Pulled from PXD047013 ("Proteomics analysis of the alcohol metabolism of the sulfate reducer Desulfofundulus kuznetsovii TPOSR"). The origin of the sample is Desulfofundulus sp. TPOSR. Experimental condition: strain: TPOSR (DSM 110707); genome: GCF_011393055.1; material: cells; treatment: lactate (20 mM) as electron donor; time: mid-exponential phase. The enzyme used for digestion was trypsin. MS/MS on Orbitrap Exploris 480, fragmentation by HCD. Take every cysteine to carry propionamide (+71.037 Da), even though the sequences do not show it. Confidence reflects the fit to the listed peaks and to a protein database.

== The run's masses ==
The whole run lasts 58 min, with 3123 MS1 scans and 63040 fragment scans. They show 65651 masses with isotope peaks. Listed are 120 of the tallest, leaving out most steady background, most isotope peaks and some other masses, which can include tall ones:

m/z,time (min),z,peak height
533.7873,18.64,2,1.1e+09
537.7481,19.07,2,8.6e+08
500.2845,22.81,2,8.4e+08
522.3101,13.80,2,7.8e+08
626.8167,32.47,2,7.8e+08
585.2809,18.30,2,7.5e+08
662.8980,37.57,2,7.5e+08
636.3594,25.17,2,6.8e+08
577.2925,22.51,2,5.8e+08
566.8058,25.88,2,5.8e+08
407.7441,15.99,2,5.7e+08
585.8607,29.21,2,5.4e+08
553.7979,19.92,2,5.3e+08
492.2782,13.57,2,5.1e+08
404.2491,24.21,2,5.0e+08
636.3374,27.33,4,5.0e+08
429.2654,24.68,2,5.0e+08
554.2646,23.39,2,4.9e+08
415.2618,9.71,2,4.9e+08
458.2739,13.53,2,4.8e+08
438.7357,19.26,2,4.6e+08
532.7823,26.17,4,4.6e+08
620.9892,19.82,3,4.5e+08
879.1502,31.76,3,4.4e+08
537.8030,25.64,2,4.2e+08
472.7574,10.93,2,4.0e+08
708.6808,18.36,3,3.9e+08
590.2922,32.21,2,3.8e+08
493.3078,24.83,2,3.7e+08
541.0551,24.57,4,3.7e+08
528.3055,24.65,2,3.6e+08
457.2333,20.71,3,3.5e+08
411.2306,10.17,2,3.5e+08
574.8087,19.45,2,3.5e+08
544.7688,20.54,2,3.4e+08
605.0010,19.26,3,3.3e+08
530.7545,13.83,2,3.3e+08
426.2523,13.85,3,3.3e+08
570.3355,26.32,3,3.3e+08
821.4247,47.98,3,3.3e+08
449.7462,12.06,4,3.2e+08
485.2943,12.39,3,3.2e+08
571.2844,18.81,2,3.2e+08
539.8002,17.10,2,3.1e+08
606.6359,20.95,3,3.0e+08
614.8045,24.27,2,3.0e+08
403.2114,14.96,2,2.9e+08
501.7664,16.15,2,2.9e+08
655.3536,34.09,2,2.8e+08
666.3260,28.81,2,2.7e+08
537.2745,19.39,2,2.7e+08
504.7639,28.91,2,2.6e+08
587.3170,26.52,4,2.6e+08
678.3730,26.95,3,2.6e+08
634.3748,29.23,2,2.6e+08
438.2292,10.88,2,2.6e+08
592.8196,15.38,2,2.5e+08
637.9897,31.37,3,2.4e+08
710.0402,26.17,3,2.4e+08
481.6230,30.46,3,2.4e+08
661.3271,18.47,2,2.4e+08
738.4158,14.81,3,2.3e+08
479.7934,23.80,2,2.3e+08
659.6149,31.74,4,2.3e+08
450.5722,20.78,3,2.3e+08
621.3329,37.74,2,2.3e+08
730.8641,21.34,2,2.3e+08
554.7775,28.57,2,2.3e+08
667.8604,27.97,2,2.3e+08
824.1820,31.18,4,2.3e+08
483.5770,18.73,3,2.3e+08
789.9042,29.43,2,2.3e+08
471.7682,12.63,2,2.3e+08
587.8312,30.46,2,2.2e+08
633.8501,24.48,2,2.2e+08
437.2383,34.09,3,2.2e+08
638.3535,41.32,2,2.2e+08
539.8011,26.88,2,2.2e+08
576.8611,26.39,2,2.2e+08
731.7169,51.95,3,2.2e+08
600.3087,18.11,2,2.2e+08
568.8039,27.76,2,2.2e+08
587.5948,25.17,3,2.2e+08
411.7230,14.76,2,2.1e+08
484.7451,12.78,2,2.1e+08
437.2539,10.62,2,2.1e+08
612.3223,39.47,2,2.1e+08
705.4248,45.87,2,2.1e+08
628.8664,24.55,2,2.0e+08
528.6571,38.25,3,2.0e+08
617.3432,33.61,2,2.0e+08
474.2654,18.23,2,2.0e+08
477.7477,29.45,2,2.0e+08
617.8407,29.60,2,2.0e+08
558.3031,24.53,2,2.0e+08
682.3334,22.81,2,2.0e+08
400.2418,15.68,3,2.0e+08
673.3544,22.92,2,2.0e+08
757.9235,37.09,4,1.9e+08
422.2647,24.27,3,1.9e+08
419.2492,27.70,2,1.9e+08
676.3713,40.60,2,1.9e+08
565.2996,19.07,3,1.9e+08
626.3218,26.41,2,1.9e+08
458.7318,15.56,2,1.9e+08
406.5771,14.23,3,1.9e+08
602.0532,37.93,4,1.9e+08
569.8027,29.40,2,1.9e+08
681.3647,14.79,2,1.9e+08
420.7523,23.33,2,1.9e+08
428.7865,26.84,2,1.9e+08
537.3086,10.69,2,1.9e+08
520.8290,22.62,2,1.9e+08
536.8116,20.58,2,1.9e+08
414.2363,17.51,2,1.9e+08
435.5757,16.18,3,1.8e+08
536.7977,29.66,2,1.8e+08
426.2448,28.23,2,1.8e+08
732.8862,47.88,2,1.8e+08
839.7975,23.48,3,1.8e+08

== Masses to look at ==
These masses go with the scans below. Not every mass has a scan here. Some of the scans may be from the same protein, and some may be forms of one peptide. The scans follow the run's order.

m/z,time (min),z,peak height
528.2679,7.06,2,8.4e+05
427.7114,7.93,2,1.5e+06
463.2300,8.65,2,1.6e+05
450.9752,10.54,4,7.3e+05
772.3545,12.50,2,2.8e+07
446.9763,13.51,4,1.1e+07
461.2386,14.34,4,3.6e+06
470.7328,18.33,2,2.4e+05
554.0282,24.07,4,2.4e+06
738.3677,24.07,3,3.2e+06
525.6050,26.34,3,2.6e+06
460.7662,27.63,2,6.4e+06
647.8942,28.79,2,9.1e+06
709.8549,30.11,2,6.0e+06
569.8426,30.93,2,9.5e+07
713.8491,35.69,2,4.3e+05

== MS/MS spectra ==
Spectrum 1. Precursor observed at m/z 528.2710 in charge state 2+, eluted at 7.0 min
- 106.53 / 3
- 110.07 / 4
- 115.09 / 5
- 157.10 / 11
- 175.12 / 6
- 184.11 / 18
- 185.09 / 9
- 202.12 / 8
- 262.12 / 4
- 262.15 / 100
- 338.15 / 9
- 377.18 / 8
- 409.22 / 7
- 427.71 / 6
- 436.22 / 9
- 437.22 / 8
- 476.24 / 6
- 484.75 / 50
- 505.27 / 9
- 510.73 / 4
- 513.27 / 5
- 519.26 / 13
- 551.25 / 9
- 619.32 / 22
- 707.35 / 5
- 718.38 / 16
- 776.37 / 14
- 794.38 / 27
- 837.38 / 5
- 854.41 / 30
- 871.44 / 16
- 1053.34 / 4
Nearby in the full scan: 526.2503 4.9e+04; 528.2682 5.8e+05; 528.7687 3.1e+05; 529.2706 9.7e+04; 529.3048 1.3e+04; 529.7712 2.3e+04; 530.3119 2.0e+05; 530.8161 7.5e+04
Match: SPH[+15.9949]VNKDSR, probability 0.90
From: Small ribosomal subunit protein uS10 (rpsJ, A0A1M6G7F8, Desulfofundulus thermosubterraneus)
Fragment annotation: imm(H) 110.07; a2+ 157.10; y1+ 175.12; b2+ 185.09; y2+ 262.15; b3+ 338.15; y3+ 377.18; a4+ 409.22; y7-NH3++ 427.71; y7++ 436.22; b4+ 437.22; y8-NH3++ 476.24; y8++ 484.75; y4+ 505.27; precursor-H2O++ 519.26; b5+ 551.25; y5+ 619.32; internal-PH[+15.9949]VNKD 707.35; y6+ 718.38; b7-H2O+ 776.37; b7+ 794.38; y7-NH3+ 854.41; y7+ 871.44

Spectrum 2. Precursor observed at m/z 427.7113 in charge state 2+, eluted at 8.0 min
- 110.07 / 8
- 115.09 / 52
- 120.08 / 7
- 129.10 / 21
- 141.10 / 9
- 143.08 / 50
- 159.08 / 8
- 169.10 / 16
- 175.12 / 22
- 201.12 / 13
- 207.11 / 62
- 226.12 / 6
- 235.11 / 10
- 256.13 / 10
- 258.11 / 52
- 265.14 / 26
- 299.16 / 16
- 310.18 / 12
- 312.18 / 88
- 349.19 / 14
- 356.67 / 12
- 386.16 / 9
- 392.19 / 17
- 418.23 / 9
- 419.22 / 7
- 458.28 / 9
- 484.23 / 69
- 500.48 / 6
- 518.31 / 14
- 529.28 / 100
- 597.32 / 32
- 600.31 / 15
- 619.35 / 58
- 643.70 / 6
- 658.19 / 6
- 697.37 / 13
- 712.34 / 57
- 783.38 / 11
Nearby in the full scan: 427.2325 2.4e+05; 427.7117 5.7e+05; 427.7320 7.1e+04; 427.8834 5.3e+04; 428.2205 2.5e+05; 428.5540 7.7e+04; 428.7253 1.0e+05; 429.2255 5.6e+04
Match: AADLGDHR, probability 0.99
From: Tetratricopeptide repeat protein (GFC01_03675, A0A6N7IN12, Desulfofundulus thermobenzoicus)
Fragment annotation: imm(H) 110.07; a2+ 115.09; b2+ 143.08; y1+ 175.12; b3+ 258.11; y5++ 299.16; y2+ 312.18; y6++ 356.67; y7++ 392.19; y4+ 484.23; y5+ 597.32; y6+ 712.34; y7+ 783.38

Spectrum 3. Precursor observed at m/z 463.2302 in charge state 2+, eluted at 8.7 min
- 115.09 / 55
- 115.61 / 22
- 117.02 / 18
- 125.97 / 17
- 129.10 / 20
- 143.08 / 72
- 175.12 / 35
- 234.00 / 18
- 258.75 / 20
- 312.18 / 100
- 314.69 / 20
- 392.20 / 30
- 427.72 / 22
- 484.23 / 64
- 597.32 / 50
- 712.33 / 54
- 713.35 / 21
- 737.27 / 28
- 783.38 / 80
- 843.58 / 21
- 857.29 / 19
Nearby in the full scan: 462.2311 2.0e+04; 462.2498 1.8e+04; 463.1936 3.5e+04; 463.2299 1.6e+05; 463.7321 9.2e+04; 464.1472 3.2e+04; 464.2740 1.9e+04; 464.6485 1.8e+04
Against scan 2, the neutral mass is about 71.04 Da heavier. Recurring here: scan 2's b2+, y1+, y2+, y4+, y5+, y6+, y7+ and y7++.
Match: AAADLGDHR, probability 0.99
From: Tetratricopeptide repeat protein (GFC01_03675, A0A6N7IN12, Desulfofundulus thermobenzoicus)
Fragment annotation: a2+ 115.09; b2+ 143.08; y1+ 175.12; y2+ 312.18; y7++ 392.20; y8++ 427.72; y4+ 484.23; y5+ 597.32; y6+ 712.33; y7+ 783.38

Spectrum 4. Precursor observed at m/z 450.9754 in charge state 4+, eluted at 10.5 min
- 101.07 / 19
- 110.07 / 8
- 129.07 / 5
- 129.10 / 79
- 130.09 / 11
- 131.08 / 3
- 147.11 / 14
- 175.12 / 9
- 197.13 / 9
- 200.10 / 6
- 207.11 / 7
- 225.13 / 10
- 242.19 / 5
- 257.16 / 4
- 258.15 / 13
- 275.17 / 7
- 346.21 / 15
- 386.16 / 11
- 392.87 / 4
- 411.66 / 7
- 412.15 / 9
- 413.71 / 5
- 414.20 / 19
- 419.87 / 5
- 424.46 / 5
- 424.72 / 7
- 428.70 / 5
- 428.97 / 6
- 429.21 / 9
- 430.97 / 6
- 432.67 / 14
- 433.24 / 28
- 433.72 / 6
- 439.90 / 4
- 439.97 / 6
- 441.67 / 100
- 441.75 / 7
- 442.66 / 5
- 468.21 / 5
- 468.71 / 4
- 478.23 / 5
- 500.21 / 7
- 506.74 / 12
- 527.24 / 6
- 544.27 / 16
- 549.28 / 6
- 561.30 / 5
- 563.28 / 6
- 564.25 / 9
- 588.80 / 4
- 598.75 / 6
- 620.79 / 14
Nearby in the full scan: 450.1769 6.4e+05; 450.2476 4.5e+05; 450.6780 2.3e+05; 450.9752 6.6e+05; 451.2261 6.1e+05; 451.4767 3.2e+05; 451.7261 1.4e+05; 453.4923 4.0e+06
Match: LKAYDHHM[+15.9949]LDQSAQK, probability 0.99
From: Small ribosomal subunit protein uS10 (rpsJ, A0A1M6G7F8, Desulfofundulus thermosubterraneus)
Fragment annotation: imm(Q) 101.07; imm(H) 110.07; y1-H2O+ 129.10; y1-NH3+ 130.09; y1+ 147.11; b2+ 242.19; y2-H2O+ 257.16; y2-NH3+ 258.15; y2+ 275.17; y3+ 346.21; b10+++ 414.20; y4+ 433.24; internal-KAYD 478.23; b8++ 506.74; y5-NH3+ 544.27; y5+ 561.30; b9++ 563.28; b10++ 620.79

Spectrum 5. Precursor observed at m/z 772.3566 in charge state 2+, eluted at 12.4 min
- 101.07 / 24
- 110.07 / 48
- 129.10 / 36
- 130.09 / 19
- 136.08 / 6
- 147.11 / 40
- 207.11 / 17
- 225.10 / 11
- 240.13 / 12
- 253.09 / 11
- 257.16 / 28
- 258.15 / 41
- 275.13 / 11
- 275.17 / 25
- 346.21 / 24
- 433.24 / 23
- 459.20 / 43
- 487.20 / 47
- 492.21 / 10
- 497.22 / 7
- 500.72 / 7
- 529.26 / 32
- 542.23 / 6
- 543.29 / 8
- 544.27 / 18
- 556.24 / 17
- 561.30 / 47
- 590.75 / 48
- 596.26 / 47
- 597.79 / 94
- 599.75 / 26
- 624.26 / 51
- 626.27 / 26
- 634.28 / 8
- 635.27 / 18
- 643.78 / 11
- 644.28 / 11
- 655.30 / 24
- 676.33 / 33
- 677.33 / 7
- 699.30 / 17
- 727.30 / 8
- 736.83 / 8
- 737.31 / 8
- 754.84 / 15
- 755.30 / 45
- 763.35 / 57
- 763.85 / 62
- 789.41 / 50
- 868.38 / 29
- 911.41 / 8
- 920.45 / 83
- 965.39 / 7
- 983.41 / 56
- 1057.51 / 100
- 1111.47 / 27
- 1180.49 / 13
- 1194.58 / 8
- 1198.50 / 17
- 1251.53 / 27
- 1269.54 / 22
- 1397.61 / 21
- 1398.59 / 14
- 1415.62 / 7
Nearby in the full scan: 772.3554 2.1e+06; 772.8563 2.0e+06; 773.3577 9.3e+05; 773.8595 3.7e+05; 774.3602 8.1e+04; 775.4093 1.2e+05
Compared with scan 4, the neutral mass is about 257.17 Da lighter. Recurring here: that scan's y1+, y2+, y3+, y4+ and y5+. Shifted by that mass, divided by the ion's charge: that scan's b10++ to 492.21 (b8++ here).
Match: AYDHHMLDQSAQK, probability 0.99
From: Small ribosomal subunit protein uS10 (rpsJ, A0A1M6G7F8, Desulfofundulus thermosubterraneus)
Fragment annotation: imm(Q) 101.07; imm(H) 110.07; y1-H2O+ 129.10; y1-NH3+ 130.09; imm(Y) 136.08; y1+ 147.11; a2+ 207.11; internal-DH-CO 225.10; internal-DH 253.09; y2-H2O+ 257.16; y2-NH3+ 258.15; internal-HH 275.13; y2+ 275.17; y3+ 346.21; y4+ 433.24; a4+ 459.20; b4+ 487.20; b8++ 492.21; internal-HMLD 497.22; y9++ 529.26; y5-H2O+ 543.29; y5-NH3+ 544.27; b9++ 556.24; y5+ 561.30; b10-H2O++ 590.75; a5+ 596.26; y10++ 597.79; b10++ 599.75; b5+ 624.26; b11-H2O++ 626.27; b11++ 635.27; y11++ 655.30; y6+ 676.33; b12++ 699.30; a6+ 727.30; y12++ 736.83; b6+ 755.30; precursor-H2O++ 763.35; precursor-H2O++ isotope 763.85; y7+ 789.41; b7+ 868.38; y8+ 920.45; b8-H2O+ 965.39; b8+ 983.41; y9+ 1057.51; b9+ 1111.47; b10-H2O+ 1180.49; b10+ 1198.50; b11-H2O+ 1251.53; b11+ 1269.54; b12+ 1397.61

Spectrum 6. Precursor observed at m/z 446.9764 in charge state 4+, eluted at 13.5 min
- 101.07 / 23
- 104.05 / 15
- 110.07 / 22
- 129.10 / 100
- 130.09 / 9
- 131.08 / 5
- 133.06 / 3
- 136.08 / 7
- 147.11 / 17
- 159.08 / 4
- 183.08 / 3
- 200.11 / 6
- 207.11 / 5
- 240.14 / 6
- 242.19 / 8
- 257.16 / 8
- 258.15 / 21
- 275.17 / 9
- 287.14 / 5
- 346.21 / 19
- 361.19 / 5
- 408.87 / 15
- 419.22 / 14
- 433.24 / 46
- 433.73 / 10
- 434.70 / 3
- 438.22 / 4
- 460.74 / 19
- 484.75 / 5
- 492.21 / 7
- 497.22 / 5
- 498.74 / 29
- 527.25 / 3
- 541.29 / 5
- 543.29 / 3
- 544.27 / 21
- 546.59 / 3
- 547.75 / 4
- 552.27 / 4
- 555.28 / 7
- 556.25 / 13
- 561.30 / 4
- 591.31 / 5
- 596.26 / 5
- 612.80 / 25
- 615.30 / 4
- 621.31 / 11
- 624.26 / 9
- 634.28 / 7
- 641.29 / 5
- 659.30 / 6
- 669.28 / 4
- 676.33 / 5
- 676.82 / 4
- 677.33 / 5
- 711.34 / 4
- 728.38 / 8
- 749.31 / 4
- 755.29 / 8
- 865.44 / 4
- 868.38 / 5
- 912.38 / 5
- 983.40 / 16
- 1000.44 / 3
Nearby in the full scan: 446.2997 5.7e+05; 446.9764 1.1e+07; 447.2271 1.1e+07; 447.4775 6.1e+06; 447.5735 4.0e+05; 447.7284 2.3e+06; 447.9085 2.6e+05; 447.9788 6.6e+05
Against scan 4, the neutral mass is about 16.00 Da lighter. Shared peaks include scan 4's b2+, y1+, y2+, y3+, y4+ and y5+. Shifted by that mass, divided by the ion's charge: scan 4's b8++ to 498.74, b9++ to 555.28, b10++ to 612.80, b10+++ to 408.87.
Match: LKAYDHHMLDQSAQK, probability 0.99
From: Small ribosomal subunit protein uS10 (rpsJ, A0A1M6G7F8, Desulfofundulus thermosubterraneus)
Fragment annotation: imm(Q) 101.07; imm(M) 104.05; imm(H) 110.07; y1-H2O+ 129.10; y1-NH3+ 130.09; internal-SA-CO 131.08; imm(Y) 136.08; y1+ 147.11; internal-SA 159.08; internal-AQ 200.11; b2+ 242.19; y2-H2O+ 257.16; y2-NH3+ 258.15; y2+ 275.17; internal-QSA 287.14; y3+ 346.21; b10+++ 408.87; y4+ 433.24; internal-HMLD 497.22; b8++ 498.74; y5-H2O+ 543.29; y5-NH3+ 544.27; b9++ 555.28; y5+ 561.30; b5+ 591.31; b10++ 612.80; y6-NH3+ 659.30; y6+ 676.33; b11++ 676.82; b11++ isotope 677.33; b6-NH3+ 711.34; b6+ 728.38; b7+ 865.44

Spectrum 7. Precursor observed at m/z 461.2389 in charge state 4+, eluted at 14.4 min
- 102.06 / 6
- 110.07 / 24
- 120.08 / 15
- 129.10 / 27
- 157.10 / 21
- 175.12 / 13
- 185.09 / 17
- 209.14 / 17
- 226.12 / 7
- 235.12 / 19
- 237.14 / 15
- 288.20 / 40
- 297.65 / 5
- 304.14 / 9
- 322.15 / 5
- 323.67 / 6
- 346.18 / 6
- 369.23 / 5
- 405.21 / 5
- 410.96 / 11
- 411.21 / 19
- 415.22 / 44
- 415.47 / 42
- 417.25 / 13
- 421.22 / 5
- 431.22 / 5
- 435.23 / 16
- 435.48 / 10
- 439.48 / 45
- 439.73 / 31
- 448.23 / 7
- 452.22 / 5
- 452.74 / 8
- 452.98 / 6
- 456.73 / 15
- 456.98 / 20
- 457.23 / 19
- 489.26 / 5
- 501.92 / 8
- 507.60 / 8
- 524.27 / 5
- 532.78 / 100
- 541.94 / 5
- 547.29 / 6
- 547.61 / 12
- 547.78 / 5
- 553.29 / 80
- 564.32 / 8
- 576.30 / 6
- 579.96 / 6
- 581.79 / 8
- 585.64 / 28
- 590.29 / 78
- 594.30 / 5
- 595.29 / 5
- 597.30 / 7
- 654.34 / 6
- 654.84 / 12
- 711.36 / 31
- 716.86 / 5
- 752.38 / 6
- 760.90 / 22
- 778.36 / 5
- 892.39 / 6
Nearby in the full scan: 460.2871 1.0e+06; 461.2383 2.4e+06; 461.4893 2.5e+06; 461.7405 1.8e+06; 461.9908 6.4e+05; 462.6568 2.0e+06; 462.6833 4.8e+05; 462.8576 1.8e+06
Match: SPHVNKDSREQFEIR, probability 0.99
From: Small ribosomal subunit protein uS10 (rpsJ, A0A1M6G7F8, Desulfofundulus thermosubterraneus)
Fragment annotation: imm(E) 102.06; imm(H) 110.07; imm(F) 120.08; a2+ 157.10; y1+ 175.12; b2+ 185.09; internal-HV-CO 209.14; internal-PH 235.12; internal-HV 237.14; y2+ 288.20; b3-H2O+ 304.14; b3+ 322.15; b6-NH3++ 323.67; y6++ 411.21; y13++++ 415.22; y13++++ isotope 415.47; y3+ 417.25; b4+ 421.22; y14++++ 439.48; y14++++ isotope 439.73; internal-PHVN 448.23; precursor-H2O++++ 456.73; precursor-NH3++++ 456.98; precursor-NH3++++ isotope 457.23; y7++ 489.26; y12+++ 507.60; y8-NH3++ 524.27; y8++ 532.78; y4-NH3+ 547.29; y13+++ 553.29; y4+ 564.32; y14+++ 585.64; y9++ 590.29; y10++ 654.34; y11++ 711.36; y12-NH3++ 752.38; y12++ 760.90

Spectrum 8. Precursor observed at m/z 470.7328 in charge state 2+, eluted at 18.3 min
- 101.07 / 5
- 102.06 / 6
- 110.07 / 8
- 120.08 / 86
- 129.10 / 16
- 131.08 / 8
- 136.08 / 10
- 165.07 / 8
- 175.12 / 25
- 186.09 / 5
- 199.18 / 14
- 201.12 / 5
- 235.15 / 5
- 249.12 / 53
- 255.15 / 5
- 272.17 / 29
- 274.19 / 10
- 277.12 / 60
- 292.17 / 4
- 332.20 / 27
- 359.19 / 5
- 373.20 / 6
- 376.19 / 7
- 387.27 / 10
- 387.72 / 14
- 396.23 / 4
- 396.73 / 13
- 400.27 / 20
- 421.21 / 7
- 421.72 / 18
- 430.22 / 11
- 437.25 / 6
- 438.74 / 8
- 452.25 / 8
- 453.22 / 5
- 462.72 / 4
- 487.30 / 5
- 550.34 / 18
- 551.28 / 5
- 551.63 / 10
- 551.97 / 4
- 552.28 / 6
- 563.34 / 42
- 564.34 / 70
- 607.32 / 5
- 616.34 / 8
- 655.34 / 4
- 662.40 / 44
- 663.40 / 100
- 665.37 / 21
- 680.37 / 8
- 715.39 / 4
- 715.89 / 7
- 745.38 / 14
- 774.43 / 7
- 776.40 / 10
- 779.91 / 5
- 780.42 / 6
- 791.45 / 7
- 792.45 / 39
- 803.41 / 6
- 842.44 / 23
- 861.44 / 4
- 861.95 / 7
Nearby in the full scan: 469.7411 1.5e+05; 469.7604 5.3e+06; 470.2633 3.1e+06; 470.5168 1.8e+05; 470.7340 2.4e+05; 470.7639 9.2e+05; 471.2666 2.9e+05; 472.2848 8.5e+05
Match: M[+15.9949]QDYLVR, probability 0.90
From: Adenosylhomocysteinase (ahcY, A0A1M6EJK1, Desulfofundulus thermosubterraneus)
Fragment annotation: imm(Q) 101.07; imm(Y) 136.08; y1+ 175.12; y2+ 274.19; y3+ 387.27; precursor-CH4SO++ 438.74; y4+ 550.34; y5+ 665.37; y6-NH3+ 776.40

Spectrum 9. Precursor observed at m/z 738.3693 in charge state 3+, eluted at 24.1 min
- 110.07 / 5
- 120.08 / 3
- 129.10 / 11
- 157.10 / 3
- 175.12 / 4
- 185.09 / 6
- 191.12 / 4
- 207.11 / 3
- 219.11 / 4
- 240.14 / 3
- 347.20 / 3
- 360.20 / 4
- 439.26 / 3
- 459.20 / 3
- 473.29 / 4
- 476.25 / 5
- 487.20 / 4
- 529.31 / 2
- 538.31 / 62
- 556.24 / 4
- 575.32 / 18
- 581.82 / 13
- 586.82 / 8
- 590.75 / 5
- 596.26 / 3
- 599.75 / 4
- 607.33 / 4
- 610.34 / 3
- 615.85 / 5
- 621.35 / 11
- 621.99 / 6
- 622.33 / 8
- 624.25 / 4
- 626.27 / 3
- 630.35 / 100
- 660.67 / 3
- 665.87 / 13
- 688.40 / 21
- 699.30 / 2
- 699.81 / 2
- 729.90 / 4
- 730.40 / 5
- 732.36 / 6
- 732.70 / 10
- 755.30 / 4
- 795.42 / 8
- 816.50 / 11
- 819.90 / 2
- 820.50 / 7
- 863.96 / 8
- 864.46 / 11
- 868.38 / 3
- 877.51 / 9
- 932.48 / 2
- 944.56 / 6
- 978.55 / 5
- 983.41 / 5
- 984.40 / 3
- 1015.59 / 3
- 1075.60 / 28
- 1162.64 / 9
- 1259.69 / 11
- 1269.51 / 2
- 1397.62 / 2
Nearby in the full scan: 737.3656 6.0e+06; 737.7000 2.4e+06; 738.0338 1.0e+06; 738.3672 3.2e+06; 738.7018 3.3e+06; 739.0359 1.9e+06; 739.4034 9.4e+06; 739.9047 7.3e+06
Compared with scan 5, this peptide measures about 669.39 Da heavier. Shared peaks include that scan's b4+, b5+, b6+, b7+, b8+, b9++, b10++ and b12++. Shifted by that mass, divided by the ion's charge: that scan's y1+ to 816.50 (y7+ here), y2+ to 944.56 (y8+ here), y3+ to 1015.59 (y9+ here), y9++ to 863.96 (y15++ here), y10++ to 932.48 (y16++ here).
Match: AYDHHMLDQSAQKIVETAR, probability 0.99
From: Small ribosomal subunit protein uS10 (rpsJ, A0A1M6G7F8, Desulfofundulus thermosubterraneus)
Fragment annotation: imm(H) 110.07; y1+ 175.12; a2+ 207.11; y3+ 347.20; a4+ 459.20; y4+ 476.25; b4+ 487.20; b9++ 556.24; y5+ 575.32; b10-H2O++ 590.75; a5+ 596.26; b10++ 599.75; y11-NH3++ 607.33; y11++ 615.85; y16+++ 621.99; y16+++ isotope 622.33; b5+ 624.25; b11-H2O++ 626.27; y6+ 688.40; b12++ 699.30; y13++ 729.90; y13++ isotope 730.40; precursor-H2O+++ 732.36; precursor-NH3+++ 732.70; b6+ 755.30; y14++ 795.42; y7+ 816.50; b14++ 819.90; y15++ 863.96; y15++ isotope 864.46; b7+ 868.38; y16++ 932.48; y8+ 944.56; b8+ 983.41; y9+ 1015.59

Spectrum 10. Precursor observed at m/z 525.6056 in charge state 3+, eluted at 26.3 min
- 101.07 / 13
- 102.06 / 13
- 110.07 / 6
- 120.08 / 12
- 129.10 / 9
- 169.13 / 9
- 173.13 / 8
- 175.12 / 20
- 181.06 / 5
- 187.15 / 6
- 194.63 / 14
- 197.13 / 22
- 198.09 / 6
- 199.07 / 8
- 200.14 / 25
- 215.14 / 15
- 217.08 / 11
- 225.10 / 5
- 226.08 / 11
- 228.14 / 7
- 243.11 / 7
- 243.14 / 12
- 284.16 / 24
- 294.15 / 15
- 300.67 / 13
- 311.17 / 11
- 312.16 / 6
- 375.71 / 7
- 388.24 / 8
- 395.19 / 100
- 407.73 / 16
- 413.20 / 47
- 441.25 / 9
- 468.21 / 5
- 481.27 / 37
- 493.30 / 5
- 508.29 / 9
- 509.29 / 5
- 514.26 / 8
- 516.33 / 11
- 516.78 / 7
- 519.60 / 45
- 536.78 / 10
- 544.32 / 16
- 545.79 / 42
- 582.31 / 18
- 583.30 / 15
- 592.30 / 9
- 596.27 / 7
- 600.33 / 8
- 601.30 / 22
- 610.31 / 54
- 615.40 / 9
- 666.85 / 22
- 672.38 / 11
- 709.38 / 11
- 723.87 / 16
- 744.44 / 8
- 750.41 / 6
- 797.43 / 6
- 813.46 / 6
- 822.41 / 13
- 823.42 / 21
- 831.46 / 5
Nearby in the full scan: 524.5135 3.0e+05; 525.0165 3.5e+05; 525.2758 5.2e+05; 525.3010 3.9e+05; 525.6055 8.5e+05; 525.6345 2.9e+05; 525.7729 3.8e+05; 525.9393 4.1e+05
Match: QNIEEFTLPDGRR, probability 0.99
From: Adenosylhomocysteinase (ahcY, A0A1M6EJK1, Desulfofundulus thermosubterraneus)
Fragment annotation: a1+ 101.07; imm(E) 102.06; imm(F) 120.08; y1+ 175.12; internal-TL-CO 187.15; y3++ 194.63; internal-TL-H2O 197.13; internal-NI-CO 200.14; internal-TL 215.14; b2-H2O+ 225.10; b2-NH3+ 226.08; internal-NI 228.14; b2+ 243.11; y4-H2O++ 243.14; y5++ 300.67; y3+ 388.24; y7++ 407.73; b4-NH3+ 468.21; y8++ 481.27; precursor-H2O+++ 519.60; y9-H2O++ 536.78; y9++ 545.79; y5-H2O+ 582.31; y5-NH3+ 583.30; b5-H2O+ 596.27; y5+ 600.33; y10-H2O++ 601.30; y10++ 610.31; y11++ 666.85; y12++ 723.87; y7-NH3+ 797.43

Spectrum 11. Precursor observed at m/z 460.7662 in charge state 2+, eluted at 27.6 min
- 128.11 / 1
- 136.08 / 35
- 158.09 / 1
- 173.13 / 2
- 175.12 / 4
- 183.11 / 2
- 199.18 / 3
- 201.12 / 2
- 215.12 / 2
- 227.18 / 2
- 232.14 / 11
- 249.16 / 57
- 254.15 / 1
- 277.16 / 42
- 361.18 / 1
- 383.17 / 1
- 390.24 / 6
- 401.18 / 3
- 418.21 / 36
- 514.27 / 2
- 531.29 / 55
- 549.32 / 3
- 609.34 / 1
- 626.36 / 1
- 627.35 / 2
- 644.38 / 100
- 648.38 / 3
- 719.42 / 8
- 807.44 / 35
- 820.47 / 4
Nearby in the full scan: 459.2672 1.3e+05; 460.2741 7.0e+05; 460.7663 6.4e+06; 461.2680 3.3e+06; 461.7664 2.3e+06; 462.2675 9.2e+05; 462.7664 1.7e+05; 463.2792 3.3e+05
Match: IYLLGEGR, probability 0.99
From: Adenosylhomocysteinase (ahcY, A0A1M6EJK1, Desulfofundulus thermosubterraneus)
Fragment annotation: imm(Y) 136.08; y1-NH3+ 158.09; y1+ 175.12; internal-LL-CO 199.18; y2-NH3+ 215.12; internal-LL 227.18; y2+ 232.14; a2+ 249.16; b2+ 277.16; y3+ 361.18; b3+ 390.24; y4-NH3+ 401.18; y4+ 418.21; y5-NH3+ 514.27; y5+ 531.29; y6-H2O+ 626.36; y6-NH3+ 627.35; y6+ 644.38; y7+ 807.44
Apparently also in the isolation window: VTAVNIFR, charge 2, m/z 460.27; its peaks: b2+ 201.12; y4+ 549.32; y5+ 648.38; y6+ 719.42; y7+ 820.47

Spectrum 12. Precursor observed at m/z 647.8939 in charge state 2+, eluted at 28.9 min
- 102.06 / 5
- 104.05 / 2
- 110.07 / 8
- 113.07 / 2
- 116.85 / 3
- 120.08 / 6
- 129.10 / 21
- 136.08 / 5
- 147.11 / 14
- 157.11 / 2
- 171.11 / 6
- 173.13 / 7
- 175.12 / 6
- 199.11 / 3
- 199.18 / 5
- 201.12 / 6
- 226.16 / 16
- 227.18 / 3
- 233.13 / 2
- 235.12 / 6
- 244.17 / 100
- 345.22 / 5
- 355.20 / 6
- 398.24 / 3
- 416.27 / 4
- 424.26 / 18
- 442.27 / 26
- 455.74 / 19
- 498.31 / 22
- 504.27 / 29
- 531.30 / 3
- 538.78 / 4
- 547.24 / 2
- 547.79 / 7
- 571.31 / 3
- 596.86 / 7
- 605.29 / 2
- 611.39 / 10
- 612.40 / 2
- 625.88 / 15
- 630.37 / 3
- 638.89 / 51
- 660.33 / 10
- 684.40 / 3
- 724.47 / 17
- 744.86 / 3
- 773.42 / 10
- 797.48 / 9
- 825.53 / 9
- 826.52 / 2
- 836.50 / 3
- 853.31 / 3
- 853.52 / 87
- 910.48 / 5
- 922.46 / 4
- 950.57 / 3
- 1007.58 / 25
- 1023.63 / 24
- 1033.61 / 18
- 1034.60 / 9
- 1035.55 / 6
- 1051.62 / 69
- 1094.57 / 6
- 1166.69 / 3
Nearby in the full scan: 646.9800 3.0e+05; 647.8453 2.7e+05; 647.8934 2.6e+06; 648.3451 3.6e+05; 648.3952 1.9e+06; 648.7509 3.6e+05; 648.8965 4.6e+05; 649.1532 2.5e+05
Match: RLIDILEPTPK, probability 0.99
From: Small ribosomal subunit protein uS10 (rpsJ, A0A1M6G7F8, Desulfofundulus thermosubterraneus)
Fragment annotation: imm(E) 102.06; y1-H2O+ 129.10; y1+ 147.11; internal-PT-CO 171.11; internal-PT 199.11; internal-LI-CO 199.18; y2-H2O+ 226.16; internal-LI 227.18; y2+ 244.17; y3+ 345.22; y4-H2O+ 424.26; y4+ 442.27; b4+ 498.31; y5+ 571.31; b5+ 611.39; precursor-H2O++ 638.89; b6+ 724.47; y7+ 797.48; b7-NH3+ 836.50; b7+ 853.52; b8+ 950.57; y9-H2O+ 1007.58; a9+ 1023.63; b9-H2O+ 1033.61; b9-NH3+ 1034.60; b9+ 1051.62

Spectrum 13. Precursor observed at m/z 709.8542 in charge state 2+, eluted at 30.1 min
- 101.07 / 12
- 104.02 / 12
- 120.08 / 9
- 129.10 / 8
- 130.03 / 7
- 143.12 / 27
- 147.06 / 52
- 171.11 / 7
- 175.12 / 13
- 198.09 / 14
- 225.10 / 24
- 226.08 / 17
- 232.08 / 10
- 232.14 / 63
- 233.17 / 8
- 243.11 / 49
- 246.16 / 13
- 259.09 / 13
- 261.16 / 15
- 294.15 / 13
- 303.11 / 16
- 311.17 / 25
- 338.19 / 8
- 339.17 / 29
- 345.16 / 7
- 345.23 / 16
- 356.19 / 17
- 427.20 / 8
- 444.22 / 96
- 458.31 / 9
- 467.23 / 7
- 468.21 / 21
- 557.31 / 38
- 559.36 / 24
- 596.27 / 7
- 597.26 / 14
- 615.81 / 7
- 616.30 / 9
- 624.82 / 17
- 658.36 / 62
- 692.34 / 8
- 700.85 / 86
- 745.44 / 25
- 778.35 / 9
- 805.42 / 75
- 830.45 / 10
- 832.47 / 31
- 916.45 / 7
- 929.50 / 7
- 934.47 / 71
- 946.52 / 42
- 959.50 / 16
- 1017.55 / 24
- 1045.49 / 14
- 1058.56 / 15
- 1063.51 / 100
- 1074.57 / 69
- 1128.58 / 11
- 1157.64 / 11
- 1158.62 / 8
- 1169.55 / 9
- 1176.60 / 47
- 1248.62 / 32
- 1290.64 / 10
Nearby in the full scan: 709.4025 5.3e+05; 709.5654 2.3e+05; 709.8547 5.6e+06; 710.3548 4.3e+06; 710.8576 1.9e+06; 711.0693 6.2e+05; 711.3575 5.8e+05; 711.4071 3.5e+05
Relative to scan 10, the neutral mass is about 156.10 Da lighter. Recurring here: that scan's b2+ and y1+. Moved by the same mass: scan 10's y3+ to 232.14 (y2+ here), y5+ to 444.22 (y4+ here).
Match: QNIEEFTLPDGR, probability 0.99
From: Adenosylhomocysteinase (ahcY, A0A1M6EJK1, Desulfofundulus thermosubterraneus)
Fragment annotation: a1+ 101.07; imm(F) 120.08; y1+ 175.12; b2-H2O+ 225.10; b2-NH3+ 226.08; y2+ 232.14; b2+ 243.11; internal-EE 259.09; b3-H2O+ 338.19; b3-NH3+ 339.17; b3+ 356.19; y4-NH3+ 427.20; y4+ 444.22; b4-H2O+ 467.23; b4-NH3+ 468.21; y5+ 557.31; b5-H2O+ 596.27; b5-NH3+ 597.26; y6+ 658.36; precursor-H2O++ 700.85; y7+ 805.42; y8-H2O+ 916.45; y8+ 934.47; y9-H2O+ 1045.49; y9+ 1063.51; b10-H2O+ 1169.55; y10+ 1176.60; y11+ 1290.64
Apparently also in the isolation window: GICGANSWTIVAR, charge 2, m/z 709.86; its peaks: b2+ 171.11; y2+ 246.16; b3+ 345.16; y3+ 345.23; y4+ 458.31; y5+ 559.36; y6+ 745.44; y7+ 832.47; y8+ 946.52; y9+ 1017.55; y10+ 1074.57; y11+ 1248.62

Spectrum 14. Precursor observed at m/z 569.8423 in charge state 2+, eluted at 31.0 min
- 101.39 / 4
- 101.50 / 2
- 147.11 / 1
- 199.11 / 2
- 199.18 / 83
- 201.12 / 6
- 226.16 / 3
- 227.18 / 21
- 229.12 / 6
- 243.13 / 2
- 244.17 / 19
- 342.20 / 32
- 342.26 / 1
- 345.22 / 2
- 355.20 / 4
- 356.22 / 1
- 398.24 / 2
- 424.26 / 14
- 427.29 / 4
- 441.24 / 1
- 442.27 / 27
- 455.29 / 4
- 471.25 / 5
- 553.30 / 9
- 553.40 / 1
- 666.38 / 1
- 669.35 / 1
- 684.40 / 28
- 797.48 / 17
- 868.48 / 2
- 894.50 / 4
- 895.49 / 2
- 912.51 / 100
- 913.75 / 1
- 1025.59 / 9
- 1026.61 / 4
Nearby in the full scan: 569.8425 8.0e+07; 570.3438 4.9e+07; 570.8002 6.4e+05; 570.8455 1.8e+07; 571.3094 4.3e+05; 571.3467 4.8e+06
Compared with scan 12, this peptide measures about 156.10 Da lighter. Recurring here: that scan's y1+, y2+, y3+, y4+ and y7+. Shifted by that mass: scan 12's b4+ to 342.20 (b3+ here), b5+ to 455.29 (b4+ here).
Match: LIDILEPTPK, probability 0.99
From: Small ribosomal subunit protein uS10 (rpsJ, A0A1M6G7F8, Desulfofundulus thermosubterraneus)
Fragment annotation: y1+ 147.11; internal-PT 199.11; a2+ 199.18; internal-ID-CO 201.12; y2-H2O+ 226.16; b2+ 227.18; internal-ID 229.12; internal-LE 243.13; y2+ 244.17; b3+ 342.20; y3+ 345.22; internal-ILE 356.22; y4-H2O+ 424.26; a4+ 427.29; internal-LEPT 441.24; y4+ 442.27; b4+ 455.29; internal-DILE 471.25; y5-H2O+ 553.30; y6-H2O+ 666.38; y6+ 684.40; y7+ 797.48; y8-H2O+ 894.50; y8+ 912.51; y9+ 1025.59

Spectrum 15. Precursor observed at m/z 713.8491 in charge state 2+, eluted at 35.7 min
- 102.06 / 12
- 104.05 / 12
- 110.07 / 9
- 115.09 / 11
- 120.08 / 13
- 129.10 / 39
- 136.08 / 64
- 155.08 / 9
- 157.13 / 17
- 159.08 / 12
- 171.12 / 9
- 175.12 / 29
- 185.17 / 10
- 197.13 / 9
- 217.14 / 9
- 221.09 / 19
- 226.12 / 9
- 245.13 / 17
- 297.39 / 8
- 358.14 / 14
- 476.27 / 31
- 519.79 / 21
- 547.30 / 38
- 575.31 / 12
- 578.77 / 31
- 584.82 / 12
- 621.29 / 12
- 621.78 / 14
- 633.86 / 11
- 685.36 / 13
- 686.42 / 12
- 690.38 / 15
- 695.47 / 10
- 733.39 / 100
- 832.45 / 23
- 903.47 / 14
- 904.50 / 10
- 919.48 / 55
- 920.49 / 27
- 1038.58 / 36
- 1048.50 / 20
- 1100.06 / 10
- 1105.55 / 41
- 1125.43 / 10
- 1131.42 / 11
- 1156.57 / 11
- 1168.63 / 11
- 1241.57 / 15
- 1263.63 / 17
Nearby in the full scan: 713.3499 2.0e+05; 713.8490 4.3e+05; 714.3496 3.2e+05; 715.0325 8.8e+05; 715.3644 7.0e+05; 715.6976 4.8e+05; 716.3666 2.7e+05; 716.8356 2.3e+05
Match: YGTGESVWAGIMR, probability 0.99
From: Adenosylhomocysteinase (ahcY, A0A1M6EJK1, Desulfofundulus thermosubterraneus)
Fragment annotation: imm(E) 102.06; imm(M) 104.05; imm(Y) 136.08; internal-GT 159.08; internal-GI 171.12; y1+ 175.12; internal-IM-CO 217.14; b2+ 221.09; internal-IM 245.13; y4+ 476.27; y5+ 547.30; y6+ 733.39; y7+ 832.45; y8+ 919.48; y10+ 1105.55; y12+ 1263.63

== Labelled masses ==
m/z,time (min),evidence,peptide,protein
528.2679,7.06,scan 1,SPH[+15.9949]VNKDSR,rpsJ
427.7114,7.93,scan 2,AADLGDHR,Tetratricopeptide repeat protein (A0A6N7IN12)
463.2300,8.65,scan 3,AAADLGDHR,Tetratricopeptide repeat protein (A0A6N7IN12)
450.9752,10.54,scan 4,LKAYDHHM[+15.9949]LDQSAQK,rpsJ
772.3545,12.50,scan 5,AYDHHMLDQSAQK,rpsJ
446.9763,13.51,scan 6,LKAYDHHMLDQSAQK,rpsJ
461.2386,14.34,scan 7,SPHVNKDSREQFEIR,rpsJ
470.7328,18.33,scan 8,M[+15.9949]QDYLVR,ahcY
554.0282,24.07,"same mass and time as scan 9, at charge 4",AYDHHMLDQSAQKIVETAR,rpsJ
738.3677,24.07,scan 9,AYDHHMLDQSAQKIVETAR,rpsJ
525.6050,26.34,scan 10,QNIEEFTLPDGRR,ahcY
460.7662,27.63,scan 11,IYLLGEGR,ahcY
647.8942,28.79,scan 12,RLIDILEPTPK,rpsJ
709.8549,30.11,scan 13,QNIEEFTLPDGR,ahcY
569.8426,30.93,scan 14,LIDILEPTPK,rpsJ
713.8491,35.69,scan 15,YGTGESVWAGIMR,ahcY

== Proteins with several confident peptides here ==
- Scans 1, 4, 5, 6, 7, 9, 12 and 14: 7 peptides of Small ribosomal subunit protein uS10 (rpsJ, A0A1M6G7F8, Desulfofundulus thermosubterraneus). These scans cover residues 10-30, 54-68 and 72-82 of its 102 residues.
- Scans 2 and 3: 2 peptides of Tetratricopeptide repeat protein (GFC01_03675, A0A6N7IN12, Desulfofundulus thermobenzoicus). These scans cover residues 128-136 of its 621 residues.
- Scans 8, 10, 11, 13 and 15: 5 peptides of Adenosylhomocysteinase (ahcY, A0A1M6EJK1, Desulfofundulus thermosubterraneus). These scans cover residues 1-7, 187-199 and 317-337 of its 417 residues.